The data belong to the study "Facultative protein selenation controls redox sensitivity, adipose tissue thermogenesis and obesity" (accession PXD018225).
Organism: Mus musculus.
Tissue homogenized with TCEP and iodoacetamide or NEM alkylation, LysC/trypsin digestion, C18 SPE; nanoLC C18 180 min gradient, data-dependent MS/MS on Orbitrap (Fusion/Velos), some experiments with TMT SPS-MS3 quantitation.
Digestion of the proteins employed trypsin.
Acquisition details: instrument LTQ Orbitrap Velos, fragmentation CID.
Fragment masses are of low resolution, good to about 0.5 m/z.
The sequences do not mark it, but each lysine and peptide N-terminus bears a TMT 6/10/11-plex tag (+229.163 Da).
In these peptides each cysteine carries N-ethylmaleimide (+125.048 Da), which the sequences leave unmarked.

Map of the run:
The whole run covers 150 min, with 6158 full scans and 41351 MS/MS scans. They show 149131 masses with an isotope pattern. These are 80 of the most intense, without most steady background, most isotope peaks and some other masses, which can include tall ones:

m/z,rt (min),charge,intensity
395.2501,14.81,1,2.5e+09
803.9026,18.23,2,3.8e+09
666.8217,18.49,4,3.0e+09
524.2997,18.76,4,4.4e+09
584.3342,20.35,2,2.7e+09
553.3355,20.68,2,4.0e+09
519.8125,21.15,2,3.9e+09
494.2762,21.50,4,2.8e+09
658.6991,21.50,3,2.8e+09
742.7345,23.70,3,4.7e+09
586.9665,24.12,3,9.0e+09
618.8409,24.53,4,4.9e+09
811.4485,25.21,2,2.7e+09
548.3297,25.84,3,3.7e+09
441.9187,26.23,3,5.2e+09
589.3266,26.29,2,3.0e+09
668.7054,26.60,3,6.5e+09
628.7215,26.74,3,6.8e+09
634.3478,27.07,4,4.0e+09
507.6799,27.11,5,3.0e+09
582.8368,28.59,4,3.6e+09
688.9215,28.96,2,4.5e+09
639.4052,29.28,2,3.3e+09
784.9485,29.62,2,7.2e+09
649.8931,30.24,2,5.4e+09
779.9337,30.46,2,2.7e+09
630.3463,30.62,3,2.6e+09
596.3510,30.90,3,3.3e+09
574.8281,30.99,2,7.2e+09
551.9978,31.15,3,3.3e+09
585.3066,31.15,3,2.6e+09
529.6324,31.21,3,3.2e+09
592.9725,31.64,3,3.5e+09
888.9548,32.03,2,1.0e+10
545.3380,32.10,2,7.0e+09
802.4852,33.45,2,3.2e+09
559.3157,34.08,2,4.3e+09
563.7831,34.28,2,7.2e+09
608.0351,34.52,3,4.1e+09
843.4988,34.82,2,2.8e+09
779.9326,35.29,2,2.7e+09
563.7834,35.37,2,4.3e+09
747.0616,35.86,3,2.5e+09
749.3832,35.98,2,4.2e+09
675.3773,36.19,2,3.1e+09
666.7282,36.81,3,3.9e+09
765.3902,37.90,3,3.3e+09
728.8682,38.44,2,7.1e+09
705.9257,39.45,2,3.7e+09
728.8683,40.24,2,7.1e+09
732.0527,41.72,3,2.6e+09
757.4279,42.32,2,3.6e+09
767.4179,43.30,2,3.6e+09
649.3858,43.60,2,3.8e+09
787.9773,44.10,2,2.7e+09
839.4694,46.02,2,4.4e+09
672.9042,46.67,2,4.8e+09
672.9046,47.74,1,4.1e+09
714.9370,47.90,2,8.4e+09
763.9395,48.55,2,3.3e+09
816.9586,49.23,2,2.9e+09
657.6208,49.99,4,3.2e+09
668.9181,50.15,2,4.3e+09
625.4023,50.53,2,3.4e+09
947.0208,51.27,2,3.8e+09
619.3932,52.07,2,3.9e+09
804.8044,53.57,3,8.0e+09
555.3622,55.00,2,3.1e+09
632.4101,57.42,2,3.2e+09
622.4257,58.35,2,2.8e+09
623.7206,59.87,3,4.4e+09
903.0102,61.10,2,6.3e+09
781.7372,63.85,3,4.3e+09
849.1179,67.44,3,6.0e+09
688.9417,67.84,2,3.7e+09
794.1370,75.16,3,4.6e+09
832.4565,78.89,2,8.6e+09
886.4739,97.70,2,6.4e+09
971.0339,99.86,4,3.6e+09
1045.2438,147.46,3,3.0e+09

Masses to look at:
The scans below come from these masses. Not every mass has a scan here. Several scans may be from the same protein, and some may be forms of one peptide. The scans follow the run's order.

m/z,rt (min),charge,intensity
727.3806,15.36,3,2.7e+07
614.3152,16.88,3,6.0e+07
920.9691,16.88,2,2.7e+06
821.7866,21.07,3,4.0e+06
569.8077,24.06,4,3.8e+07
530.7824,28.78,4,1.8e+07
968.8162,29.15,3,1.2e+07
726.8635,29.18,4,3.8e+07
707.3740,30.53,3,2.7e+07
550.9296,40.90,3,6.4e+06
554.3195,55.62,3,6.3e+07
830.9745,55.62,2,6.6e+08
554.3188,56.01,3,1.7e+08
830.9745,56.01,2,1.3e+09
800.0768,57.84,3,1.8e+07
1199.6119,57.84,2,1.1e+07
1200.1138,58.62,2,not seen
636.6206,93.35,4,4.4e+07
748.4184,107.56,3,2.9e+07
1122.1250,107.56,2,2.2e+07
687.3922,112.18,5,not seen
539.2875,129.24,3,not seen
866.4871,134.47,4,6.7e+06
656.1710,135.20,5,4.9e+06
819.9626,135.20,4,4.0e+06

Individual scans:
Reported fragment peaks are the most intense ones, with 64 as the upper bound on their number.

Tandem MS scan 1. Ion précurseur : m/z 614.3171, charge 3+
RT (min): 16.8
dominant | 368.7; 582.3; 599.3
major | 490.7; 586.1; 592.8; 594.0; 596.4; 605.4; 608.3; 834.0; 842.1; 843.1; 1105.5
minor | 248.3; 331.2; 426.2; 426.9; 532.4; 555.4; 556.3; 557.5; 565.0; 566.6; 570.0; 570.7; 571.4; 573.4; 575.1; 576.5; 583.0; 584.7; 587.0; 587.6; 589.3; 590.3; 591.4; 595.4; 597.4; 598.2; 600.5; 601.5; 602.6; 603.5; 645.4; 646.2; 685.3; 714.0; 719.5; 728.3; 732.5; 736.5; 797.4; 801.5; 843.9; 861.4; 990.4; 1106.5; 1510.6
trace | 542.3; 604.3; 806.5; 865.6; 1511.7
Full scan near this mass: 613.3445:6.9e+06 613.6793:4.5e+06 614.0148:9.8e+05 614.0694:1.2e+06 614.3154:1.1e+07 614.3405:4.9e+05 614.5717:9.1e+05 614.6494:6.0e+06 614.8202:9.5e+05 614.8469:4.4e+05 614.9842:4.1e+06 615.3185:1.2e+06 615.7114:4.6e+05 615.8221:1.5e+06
Assignment: NSTLSEEDYIERR
ID confidence: almost certain, 99%
Protein: BCL2/adenovirus E1B 19 kDa protein-interacting protein 3 (Bnip3, O55003)
Fragment annotation: {"331.2": "y2", "368.7": "y5++", "426.2": "y6++", "490.7": "y7++", "532.4": "b3", "556.3": "y4-NH3", "573.4": "y4", "608.3": "precursor-H2O+++", "645.4": "b4", "646.2": "b4 13C", "719.5": "y5-NH3", "732.5": "b5", "736.5": "y5", "834.0": "b12++", "861.4": "b6", "990.4": "b7", "1105.5": "b8", "1106.5": "b8 13C", "1510.6": "b11", "1511.7": "b11 13C"}

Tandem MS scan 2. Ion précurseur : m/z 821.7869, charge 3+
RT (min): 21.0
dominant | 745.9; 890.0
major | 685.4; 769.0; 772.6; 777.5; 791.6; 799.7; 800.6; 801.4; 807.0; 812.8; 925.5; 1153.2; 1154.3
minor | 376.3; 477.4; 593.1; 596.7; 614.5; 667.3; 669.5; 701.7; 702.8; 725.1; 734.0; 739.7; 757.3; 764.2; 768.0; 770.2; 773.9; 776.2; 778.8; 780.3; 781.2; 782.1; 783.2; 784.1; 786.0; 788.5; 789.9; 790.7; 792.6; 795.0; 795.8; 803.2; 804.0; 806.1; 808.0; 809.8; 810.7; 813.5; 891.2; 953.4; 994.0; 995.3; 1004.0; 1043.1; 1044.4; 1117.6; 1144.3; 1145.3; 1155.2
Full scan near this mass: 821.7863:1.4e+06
Assignment: unassigned

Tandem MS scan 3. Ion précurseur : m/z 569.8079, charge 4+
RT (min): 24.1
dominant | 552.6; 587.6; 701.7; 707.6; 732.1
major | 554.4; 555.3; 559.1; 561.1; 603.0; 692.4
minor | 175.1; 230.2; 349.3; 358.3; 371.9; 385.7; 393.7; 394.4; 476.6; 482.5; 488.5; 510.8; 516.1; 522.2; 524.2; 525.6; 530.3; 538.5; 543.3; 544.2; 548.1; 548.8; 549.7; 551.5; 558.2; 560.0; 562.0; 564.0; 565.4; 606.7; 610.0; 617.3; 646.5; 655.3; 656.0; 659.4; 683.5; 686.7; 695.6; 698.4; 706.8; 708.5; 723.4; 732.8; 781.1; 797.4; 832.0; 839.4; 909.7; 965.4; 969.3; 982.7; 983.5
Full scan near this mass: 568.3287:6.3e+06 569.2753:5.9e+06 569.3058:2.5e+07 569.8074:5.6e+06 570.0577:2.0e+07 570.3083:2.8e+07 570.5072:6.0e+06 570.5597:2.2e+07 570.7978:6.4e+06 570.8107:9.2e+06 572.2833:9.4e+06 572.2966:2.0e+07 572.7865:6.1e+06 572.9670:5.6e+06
Assignment: RCTVPFDKETGFHR
ID confidence: almost certain, 99%
Protein: SRA stem-loop-interacting RNA-binding protein, mitochondrial (Slirp, Q9D8T7)
Fragment annotation: {"175.1": "y1", "230.2": "y3++", "488.5": "y10+++", "552.6": "y7++", "554.4": "b9+++", "555.3": "y12+++", "587.6": "b7++", "610.0": "y8++", "617.3": "y5", "656.0": "b12+++", "683.5": "y9++", "698.4": "b3-NH3", "701.7": "b13+++", "732.1": "y10++", "797.4": "b4-NH3", "832.0": "y12++", "909.7": "b11++", "983.5": "b12++"}

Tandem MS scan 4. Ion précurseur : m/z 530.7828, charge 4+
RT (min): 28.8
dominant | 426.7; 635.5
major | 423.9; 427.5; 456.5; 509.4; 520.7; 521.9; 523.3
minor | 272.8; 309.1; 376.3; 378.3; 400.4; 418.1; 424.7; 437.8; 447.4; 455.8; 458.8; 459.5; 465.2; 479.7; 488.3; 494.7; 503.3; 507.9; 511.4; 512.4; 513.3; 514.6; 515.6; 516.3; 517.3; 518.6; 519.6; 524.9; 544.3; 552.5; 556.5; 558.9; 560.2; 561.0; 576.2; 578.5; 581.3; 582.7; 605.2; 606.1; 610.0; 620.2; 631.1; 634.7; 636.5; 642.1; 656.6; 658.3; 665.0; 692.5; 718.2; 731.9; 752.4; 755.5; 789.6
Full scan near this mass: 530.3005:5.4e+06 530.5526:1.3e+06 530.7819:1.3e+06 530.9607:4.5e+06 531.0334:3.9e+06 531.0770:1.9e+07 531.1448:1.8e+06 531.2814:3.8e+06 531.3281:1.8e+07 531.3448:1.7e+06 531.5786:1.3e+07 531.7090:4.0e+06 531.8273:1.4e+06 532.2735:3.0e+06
Relative to scan 3, this peptide measures about 156.10 Da lighter. Shared peaks include that scan's y7++, y8++ and y10++. Moved by the same mass, divided by the ion's charge: scan 3's b7++ to 509.4 (b6++ here).
Assignment: CTVPFDKETGFHR
ID confidence: highly likely, 90%
Protein: SRA stem-loop-interacting RNA-binding protein, mitochondrial (Slirp, Q9D8T7)
Fragment annotation: {"509.4": "b6++", "516.3": "y4", "552.5": "y7++", "610.0": "y8++", "658.3": "b3", "731.9": "y10++", "752.4": "b8++", "755.5": "b4"}

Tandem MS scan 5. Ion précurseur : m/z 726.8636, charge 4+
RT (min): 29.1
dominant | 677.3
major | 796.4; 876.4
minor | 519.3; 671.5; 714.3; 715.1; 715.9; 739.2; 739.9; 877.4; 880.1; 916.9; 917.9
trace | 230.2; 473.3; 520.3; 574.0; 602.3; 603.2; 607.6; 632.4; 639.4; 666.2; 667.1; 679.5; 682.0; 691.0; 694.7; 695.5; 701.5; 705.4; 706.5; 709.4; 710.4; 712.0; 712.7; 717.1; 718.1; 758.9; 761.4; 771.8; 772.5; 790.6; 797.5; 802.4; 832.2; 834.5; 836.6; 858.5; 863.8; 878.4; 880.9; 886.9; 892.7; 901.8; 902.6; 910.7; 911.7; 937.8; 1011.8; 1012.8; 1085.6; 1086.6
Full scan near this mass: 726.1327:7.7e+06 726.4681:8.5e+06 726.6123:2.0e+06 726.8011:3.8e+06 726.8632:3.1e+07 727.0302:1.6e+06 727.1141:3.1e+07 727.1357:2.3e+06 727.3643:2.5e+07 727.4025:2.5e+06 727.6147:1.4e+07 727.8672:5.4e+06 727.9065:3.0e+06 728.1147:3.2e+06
Assignment: SSDLEDNRSEDSVRPWTCPK
ID confidence: almost certain, 99%
Protein: Signal-induced proliferation-associated 1-like protein 1 (Sipa1l1, Q8C0T5)
Fragment annotation: {"473.3": "y2", "519.3": "b3", "520.3": "b3 13C", "677.3": "y14+++", "682.0": "b10++", "701.5": "y3", "714.3": "y9++", "739.2": "b11++", "761.4": "b5", "796.4": "y17+++", "802.4": "y4", "836.6": "y11++", "876.4": "b6", "877.4": "b6 13C", "880.1": "y12++", "910.7": "b14++", "1085.6": "y6", "1086.6": "y6 13C"}

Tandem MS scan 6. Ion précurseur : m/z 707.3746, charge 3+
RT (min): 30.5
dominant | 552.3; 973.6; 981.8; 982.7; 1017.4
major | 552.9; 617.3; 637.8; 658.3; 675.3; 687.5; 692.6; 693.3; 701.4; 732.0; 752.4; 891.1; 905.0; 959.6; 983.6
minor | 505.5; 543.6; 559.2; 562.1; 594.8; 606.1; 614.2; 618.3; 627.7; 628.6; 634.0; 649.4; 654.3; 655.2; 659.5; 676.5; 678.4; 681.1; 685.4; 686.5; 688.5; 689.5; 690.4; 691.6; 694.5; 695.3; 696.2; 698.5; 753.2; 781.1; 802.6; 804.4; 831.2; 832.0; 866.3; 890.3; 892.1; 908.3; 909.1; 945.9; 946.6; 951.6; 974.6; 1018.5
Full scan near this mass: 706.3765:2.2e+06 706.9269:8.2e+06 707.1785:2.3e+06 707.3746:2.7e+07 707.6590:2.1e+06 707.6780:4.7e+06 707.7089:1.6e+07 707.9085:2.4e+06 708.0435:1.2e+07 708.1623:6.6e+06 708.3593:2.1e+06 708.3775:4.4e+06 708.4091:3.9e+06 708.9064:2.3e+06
Same neutral mass as scan 4, in a different charge state, but 2 min later. Recurring here: that scan's b3, b8++, y7++ and y10++.
Assignment: CTVPFDKETGFHR
ID confidence: almost certain, 99%
Protein: SRA stem-loop-interacting RNA-binding protein, mitochondrial (Slirp, Q9D8T7)
Fragment annotation: {"552.3": "y7++", "559.2": "b2", "617.3": "y5", "618.3": "y5 13C", "658.3": "b3", "732.0": "y10++", "752.4": "b8++", "905.0": "b11++", "973.6": "b12++", "1017.4": "b6", "1018.5": "b6 13C"}

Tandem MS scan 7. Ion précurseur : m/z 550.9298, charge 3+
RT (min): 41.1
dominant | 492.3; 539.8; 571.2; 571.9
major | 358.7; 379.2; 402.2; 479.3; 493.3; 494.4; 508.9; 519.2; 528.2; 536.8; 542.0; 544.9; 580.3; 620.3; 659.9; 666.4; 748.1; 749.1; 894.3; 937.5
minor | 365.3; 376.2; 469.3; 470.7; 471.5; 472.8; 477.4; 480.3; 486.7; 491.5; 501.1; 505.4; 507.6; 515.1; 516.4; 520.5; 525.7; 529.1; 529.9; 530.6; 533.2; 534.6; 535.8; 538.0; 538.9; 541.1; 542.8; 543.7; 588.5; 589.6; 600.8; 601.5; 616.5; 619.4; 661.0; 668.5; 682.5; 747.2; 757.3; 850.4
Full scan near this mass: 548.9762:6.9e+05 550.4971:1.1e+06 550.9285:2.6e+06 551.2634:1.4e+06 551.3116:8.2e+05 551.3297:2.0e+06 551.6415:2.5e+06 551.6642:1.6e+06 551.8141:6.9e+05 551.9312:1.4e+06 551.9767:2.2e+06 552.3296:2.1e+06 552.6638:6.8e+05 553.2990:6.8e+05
Assignment: FDQHCFWTGR
ID confidence: almost certain, 99%
Protein: Palmitoyltransferase ZDHHC13 (Zdhhc13, Q9CWU2)
Fragment annotation: {"379.2": "b4++", "492.3": "b2", "516.4": "y7++", "519.2": "y4", "580.3": "y8++", "620.3": "b3", "659.9": "b7++", "666.4": "y5", "757.3": "b4", "894.3": "y6"}

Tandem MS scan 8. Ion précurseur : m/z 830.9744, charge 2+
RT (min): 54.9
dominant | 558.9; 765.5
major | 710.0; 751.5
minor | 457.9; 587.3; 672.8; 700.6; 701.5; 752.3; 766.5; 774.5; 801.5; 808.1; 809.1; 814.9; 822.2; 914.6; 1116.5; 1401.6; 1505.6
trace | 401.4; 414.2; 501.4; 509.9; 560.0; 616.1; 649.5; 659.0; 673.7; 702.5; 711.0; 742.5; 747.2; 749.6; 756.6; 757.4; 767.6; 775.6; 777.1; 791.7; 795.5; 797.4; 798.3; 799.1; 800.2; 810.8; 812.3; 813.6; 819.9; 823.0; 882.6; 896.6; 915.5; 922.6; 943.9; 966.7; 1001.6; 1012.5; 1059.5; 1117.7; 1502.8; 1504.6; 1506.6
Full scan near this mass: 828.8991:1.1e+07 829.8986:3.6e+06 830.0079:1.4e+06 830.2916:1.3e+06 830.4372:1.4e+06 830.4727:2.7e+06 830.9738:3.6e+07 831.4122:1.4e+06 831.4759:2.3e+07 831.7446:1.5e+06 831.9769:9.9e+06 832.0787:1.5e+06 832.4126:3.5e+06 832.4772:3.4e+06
Assignment: KITISDCGQL
ID confidence: almost certain, 99%
Protein: Peptidyl-prolyl cis-trans isomerase A (Ppia, P17742)
Fragment annotation: {"558.9": "b6++", "587.3": "b1", "672.8": "b7++", "701.5": "b8++", "747.2": "y6", "765.5": "b9++", "801.5": "b3", "822.2": "precursor-H2O++", "896.6": "b4-H2O", "914.6": "b4", "915.5": "b4 13C", "1001.6": "b5", "1116.5": "b6", "1117.7": "b6 13C", "1401.6": "b8"}

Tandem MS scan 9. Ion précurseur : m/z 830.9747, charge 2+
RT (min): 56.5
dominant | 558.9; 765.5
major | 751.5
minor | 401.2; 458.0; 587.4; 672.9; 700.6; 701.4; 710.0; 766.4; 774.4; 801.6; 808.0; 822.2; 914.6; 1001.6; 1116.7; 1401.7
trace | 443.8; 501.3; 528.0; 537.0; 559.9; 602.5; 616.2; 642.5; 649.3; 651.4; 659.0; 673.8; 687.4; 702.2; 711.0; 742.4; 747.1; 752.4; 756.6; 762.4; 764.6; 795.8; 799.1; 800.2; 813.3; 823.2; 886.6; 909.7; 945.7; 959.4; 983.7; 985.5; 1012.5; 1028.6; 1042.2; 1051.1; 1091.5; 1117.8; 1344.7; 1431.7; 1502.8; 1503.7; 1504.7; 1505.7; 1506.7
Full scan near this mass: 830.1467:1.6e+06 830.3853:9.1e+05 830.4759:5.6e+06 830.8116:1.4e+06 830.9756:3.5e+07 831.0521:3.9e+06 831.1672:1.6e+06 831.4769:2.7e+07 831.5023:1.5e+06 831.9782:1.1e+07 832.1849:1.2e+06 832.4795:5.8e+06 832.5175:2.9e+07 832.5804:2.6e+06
The same precursor as scan 8, but 2 min later. The peaks in common include that scan's b4, b5, b6, b6++, b7++, b8, b8++ and b9++.
Assignment: KITISDCGQL
ID confidence: almost certain, 99%
Protein: Peptidyl-prolyl cis-trans isomerase A (Ppia, P17742)
Fragment annotation: {"558.9": "b6++", "587.4": "b1", "672.9": "b7++", "700.6": "b2", "701.4": "b8++", "765.5": "b9++", "801.6": "b3", "822.2": "precursor-H2O++", "886.6": "a4", "914.6": "b4", "983.7": "b5-H2O", "1001.6": "b5", "1116.7": "b6", "1117.8": "b6 13C", "1344.7": "b7", "1401.7": "b8"}

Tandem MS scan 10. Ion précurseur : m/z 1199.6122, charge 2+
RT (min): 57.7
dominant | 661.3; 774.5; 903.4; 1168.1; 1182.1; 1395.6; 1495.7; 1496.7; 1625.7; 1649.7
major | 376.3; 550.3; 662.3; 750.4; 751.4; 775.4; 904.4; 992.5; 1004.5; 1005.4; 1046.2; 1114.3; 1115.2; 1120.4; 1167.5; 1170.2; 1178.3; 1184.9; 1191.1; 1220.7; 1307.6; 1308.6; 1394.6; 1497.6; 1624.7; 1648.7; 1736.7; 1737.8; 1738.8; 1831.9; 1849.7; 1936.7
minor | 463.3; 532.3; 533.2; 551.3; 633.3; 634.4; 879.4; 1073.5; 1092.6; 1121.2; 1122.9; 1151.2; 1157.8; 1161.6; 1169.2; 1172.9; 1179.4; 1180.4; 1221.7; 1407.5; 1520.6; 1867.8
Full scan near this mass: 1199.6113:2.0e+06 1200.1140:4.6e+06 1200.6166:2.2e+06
Assignment: SSQEIETSSCLESLSSK
ID confidence: almost certain, 99%
Protein: Signal-induced proliferation-associated 1-like protein 1 (Sipa1l1, Q8C0T5)
Fragment annotation: {"376.3": "y1", "463.3": "y2", "532.3": "b3 or y3-H2O", "550.3": "y3", "551.3": "y3 13C", "633.3": "a4", "661.3": "b4", "750.4": "y5", "751.4": "y5 13C", "774.5": "b5", "775.4": "b5 13C", "879.4": "y6", "903.4": "b6", "904.4": "b6 13C", "992.5": "y7", "1004.5": "b7", "1005.4": "b7 13C", "1073.5": "b8-H2O", "1220.7": "y8", "1221.7": "y8 13C", "1307.6": "y9", "1308.6": "y9 13C", "1394.6": "y10", "1495.7": "y11", "1624.7": "y12", "1648.7": "b12", "1737.8": "y13", "1831.9": "b14-NH3"}

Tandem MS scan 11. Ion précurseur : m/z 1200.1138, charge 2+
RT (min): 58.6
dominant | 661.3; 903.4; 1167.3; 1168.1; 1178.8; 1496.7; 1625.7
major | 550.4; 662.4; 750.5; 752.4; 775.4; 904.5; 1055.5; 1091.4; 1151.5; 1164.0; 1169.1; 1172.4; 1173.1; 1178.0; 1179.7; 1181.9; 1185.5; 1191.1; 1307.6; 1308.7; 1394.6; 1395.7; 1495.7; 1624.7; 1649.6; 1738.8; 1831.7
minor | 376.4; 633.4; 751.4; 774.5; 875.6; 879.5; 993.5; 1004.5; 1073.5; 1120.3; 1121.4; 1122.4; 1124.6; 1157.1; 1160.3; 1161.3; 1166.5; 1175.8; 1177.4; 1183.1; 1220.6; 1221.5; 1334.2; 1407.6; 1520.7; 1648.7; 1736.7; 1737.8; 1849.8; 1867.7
Assignment: SSQEIETSSCLESLSSK via the M+1 peak
ID confidence: almost certain, 99%
Protein: Signal-induced proliferation-associated 1-like protein 1 (Sipa1l1, Q8C0T5)
Fragment annotation: {"550.4": "y3", "661.3": "b4", "662.4": "b4 13C", "750.5": "y5", "751.4": "y5 13C", "774.5": "b5", "879.5": "y6", "903.4": "b6", "904.5": "b6 13C", "1004.5": "b7", "1073.5": "b8-H2O", "1091.4": "b8", "1220.6": "y8", "1307.6": "y9", "1308.7": "y9 13C", "1394.6": "y10", "1495.7": "y11", "1624.7": "y12", "1648.7": "b12", "1737.8": "y13", "1831.7": "b14-NH3", "1849.8": "y14-NH3"}

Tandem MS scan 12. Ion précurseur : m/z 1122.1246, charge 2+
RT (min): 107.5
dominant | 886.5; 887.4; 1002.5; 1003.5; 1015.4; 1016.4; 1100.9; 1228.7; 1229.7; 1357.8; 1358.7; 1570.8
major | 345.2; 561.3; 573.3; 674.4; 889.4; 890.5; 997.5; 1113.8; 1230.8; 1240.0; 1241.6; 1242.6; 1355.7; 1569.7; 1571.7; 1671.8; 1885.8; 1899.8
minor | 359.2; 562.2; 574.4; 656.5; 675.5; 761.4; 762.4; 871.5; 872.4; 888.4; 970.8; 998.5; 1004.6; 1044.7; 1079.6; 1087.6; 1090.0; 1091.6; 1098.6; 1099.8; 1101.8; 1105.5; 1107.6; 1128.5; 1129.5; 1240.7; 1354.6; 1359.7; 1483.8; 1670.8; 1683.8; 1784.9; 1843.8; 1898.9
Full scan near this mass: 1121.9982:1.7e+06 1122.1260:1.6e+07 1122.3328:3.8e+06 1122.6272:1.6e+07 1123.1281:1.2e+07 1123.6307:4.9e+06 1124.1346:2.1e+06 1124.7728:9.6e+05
Assignment: ETTISQLLIEPTDLDIGR
ID confidence: almost certain, 99%
Protein: Kin of IRRE-like protein 1 (Kirrel1, Q80W68)
Fragment annotation: {"345.2": "y3", "359.2": "b1", "561.3": "b3", "562.2": "b3 13C", "573.3": "y5", "574.4": "y5 13C", "656.5": "b4-H2O", "674.4": "b4", "675.5": "b4 13C", "761.4": "b5", "871.5": "b6-H2O", "886.5": "y8", "889.4": "b6", "890.5": "b6 13C", "997.5": "y9-H2O", "1002.5": "b7", "1015.4": "y9", "1087.6": "a8", "1098.6": "b8-NH3", "1128.5": "y10", "1228.7": "b9", "1241.6": "y11", "1354.6": "y12", "1357.8": "b10", "1569.7": "y14", "1670.8": "b13", "1898.9": "b15"}

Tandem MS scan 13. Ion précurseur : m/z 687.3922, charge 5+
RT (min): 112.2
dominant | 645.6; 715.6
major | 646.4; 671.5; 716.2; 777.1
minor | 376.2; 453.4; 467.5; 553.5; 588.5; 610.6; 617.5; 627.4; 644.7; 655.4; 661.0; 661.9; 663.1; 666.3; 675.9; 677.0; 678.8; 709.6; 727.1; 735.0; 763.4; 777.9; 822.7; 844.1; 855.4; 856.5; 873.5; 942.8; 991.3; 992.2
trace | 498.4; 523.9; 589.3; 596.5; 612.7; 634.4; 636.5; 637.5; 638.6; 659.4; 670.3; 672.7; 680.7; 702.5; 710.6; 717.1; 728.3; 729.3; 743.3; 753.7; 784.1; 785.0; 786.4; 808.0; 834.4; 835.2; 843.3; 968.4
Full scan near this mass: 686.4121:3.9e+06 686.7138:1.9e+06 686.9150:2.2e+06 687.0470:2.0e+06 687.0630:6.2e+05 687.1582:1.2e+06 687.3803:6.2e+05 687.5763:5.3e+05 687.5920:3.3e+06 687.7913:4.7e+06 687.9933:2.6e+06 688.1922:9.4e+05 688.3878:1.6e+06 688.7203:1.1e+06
Assignment: RHILAILQDYPSLRPPIDHLCELLPR
ID confidence: almost certain, 99%
Protein: NADPH--cytochrome P450 reductase (Por, P37040)
Fragment annotation: {"498.4": "y4", "627.4": "y5", "636.5": "b3", "645.6": "b9++", "715.6": "y17+++", "716.2": "y11++", "777.1": "b18+++", "822.7": "b19+++", "855.4": "y6", "856.5": "y6 13C", "968.4": "y7", "991.3": "y16++"}

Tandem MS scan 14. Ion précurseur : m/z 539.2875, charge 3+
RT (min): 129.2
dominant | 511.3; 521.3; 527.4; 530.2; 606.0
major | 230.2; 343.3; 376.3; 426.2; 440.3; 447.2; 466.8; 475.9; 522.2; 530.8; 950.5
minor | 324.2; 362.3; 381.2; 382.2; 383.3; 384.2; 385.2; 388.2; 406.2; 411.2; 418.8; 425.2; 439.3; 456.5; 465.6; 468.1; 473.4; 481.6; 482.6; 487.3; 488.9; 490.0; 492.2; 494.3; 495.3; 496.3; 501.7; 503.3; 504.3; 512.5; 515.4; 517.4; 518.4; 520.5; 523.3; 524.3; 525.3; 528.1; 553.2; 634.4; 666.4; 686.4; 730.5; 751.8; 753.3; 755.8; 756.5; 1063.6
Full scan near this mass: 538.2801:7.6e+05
Assignment: LELTTYLFGQDS
ID confidence: highly likely, 90%
Protein: Sigma non-opioid intracellular receptor 1 (Sigmar1, O55242)
Fragment annotation: {"343.3": "b1", "388.2": "y4-H2O", "406.2": "y4", "466.8": "b6-H2O++", "475.9": "b6++", "553.2": "y5", "606.0": "b8++", "634.4": "b9++", "666.4": "y6", "686.4": "b4", "755.8": "b11++", "950.5": "b6", "1063.6": "b7"}

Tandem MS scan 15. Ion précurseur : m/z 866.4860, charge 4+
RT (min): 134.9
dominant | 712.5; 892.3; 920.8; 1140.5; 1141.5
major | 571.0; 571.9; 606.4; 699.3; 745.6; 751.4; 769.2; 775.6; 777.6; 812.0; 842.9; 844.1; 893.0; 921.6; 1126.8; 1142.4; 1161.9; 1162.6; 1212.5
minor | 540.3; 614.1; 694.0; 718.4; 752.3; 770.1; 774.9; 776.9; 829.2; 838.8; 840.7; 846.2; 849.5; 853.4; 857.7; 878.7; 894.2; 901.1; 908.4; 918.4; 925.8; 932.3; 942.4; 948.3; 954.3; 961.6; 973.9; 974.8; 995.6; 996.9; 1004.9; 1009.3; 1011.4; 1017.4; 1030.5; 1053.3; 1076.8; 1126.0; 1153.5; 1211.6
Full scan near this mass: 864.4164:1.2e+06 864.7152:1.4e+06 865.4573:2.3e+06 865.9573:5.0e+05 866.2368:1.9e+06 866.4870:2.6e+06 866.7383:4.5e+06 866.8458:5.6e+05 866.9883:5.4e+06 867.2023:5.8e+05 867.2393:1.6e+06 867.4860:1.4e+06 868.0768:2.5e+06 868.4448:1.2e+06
Assignment: LPFKPTTPVIMVGPGTGVAPFM(+15.99)GFIQER via the M+1 peak
ID confidence: about even, 60%
Other contenders: other - about even, 40%
Protein: NADPH--cytochrome P450 reductase (Por, P37040), if the peptide is right
Fragment annotation: {"571.0": "y9++", "606.4": "y10++", "776.9": "b10++", "812.0": "y15++", "840.7": "y16++", "842.9": "b11++", "892.3": "b12++", "920.8": "b13++", "1076.8": "b17++", "1140.5": "y9", "1161.9": "b19++", "1211.6": "y10"}

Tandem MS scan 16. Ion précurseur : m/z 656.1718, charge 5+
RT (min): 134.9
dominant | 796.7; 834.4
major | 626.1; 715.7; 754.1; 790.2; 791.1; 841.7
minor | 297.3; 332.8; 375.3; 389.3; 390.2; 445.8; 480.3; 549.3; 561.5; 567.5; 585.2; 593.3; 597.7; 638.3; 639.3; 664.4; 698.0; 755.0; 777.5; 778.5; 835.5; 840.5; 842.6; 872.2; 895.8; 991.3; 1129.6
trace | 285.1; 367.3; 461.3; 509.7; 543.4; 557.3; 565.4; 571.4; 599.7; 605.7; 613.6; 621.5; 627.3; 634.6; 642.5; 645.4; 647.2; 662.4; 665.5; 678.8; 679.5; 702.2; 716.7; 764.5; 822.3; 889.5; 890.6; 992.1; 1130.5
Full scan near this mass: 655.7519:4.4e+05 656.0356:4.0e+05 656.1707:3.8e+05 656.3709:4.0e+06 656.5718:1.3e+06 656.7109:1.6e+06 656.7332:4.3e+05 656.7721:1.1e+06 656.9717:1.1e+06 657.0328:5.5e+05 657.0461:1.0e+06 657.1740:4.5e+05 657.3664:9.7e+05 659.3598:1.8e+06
Relative to scan 13, this peptide measures about 156.10 Da lighter. Recurring here: scan 13's y16++ and y17+++. Moved by the same mass, divided by the ion's charge: that scan's b9++ to 567.5 (b8++ here).
Assignment: HILAILQDYPSLRPPIDHLCELLPR
ID confidence: almost certain, 99%
Protein: NADPH--cytochrome P450 reductase (Por, P37040)
Fragment annotation: {"332.8": "b4++", "389.3": "b5++", "565.4": "a3", "567.5": "b8++", "593.3": "b3", "664.4": "b4", "665.5": "b4 13C", "715.7": "y17+++", "754.1": "y18+++", "777.5": "b5", "778.5": "b5 13C", "796.7": "y19+++", "834.4": "y20+++", "872.2": "y21+++", "890.6": "b6", "895.8": "y22+++", "991.3": "y16++"}

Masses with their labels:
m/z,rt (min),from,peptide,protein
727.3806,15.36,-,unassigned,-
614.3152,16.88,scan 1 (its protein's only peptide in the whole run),NSTLSEEDYIERR,Bnip3 (rests on one peptide)
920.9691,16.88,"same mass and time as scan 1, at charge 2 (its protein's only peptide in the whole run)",NSTLSEEDYIERR,Bnip3 (rests on one peptide)
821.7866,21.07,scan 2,unassigned,-
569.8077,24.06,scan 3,RCTVPFDKETGFHR,Slirp
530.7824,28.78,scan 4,CTVPFDKETGFHR,Slirp
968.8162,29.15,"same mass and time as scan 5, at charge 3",SSDLEDNRSEDSVRPWTCPK,Sipa1l1
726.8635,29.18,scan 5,SSDLEDNRSEDSVRPWTCPK,Sipa1l1
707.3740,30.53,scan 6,CTVPFDKETGFHR,Slirp
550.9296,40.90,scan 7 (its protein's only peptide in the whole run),FDQHCFWTGR,Zdhhc13 (rests on one peptide)
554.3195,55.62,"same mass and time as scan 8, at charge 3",KITISDCGQL,Ppia
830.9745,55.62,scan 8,KITISDCGQL,Ppia
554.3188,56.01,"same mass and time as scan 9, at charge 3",KITISDCGQL,Ppia
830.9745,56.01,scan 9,KITISDCGQL,Ppia
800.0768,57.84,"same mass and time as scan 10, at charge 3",SSQEIETSSCLESLSSK,Sipa1l1
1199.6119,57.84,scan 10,SSQEIETSSCLESLSSK,Sipa1l1
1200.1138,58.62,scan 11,SSQEIETSSCLESLSSK via the M+1 peak,Sipa1l1
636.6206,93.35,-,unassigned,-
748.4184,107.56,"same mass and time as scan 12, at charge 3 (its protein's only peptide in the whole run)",ETTISQLLIEPTDLDIGR,Kirrel1 (rests on one peptide)
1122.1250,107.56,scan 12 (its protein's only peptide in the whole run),ETTISQLLIEPTDLDIGR,Kirrel1 (rests on one peptide)
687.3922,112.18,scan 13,RHILAILQDYPSLRPPIDHLCELLPR,Por
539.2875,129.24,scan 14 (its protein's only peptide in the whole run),LELTTYLFGQDS,Sigmar1 (rests on one peptide)
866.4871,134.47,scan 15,LPFKPTTPVIMVGPGTGVAPFM(+15.99)GFIQER via the M+1 peak (uncertain),"Por, if the peptide is right"
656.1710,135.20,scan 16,HILAILQDYPSLRPPIDHLCELLPR,Por
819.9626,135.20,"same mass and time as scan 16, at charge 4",HILAILQDYPSLRPPIDHLCELLPR,Por

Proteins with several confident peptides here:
- Scans 3, 4 and 6: 2 peptides of SRA stem-loop-interacting RNA-binding protein, mitochondrial (Slirp, Q9D8T7). These scans cover residues 47-60 of its 112 residues.
- Scans 5, 10 and 11: 2 peptides of Signal-induced proliferation-associated 1-like protein 1 (Sipa1l1, Q8C0T5). These scans cover residues 96-112 and 310-329 of its 1782 residues.
- Scans 13 and 16: 2 peptides of NADPH--cytochrome P450 reductase (Por, P37040). These scans cover residues 425-450 of its 678 residues. Scan 15 may belong here too.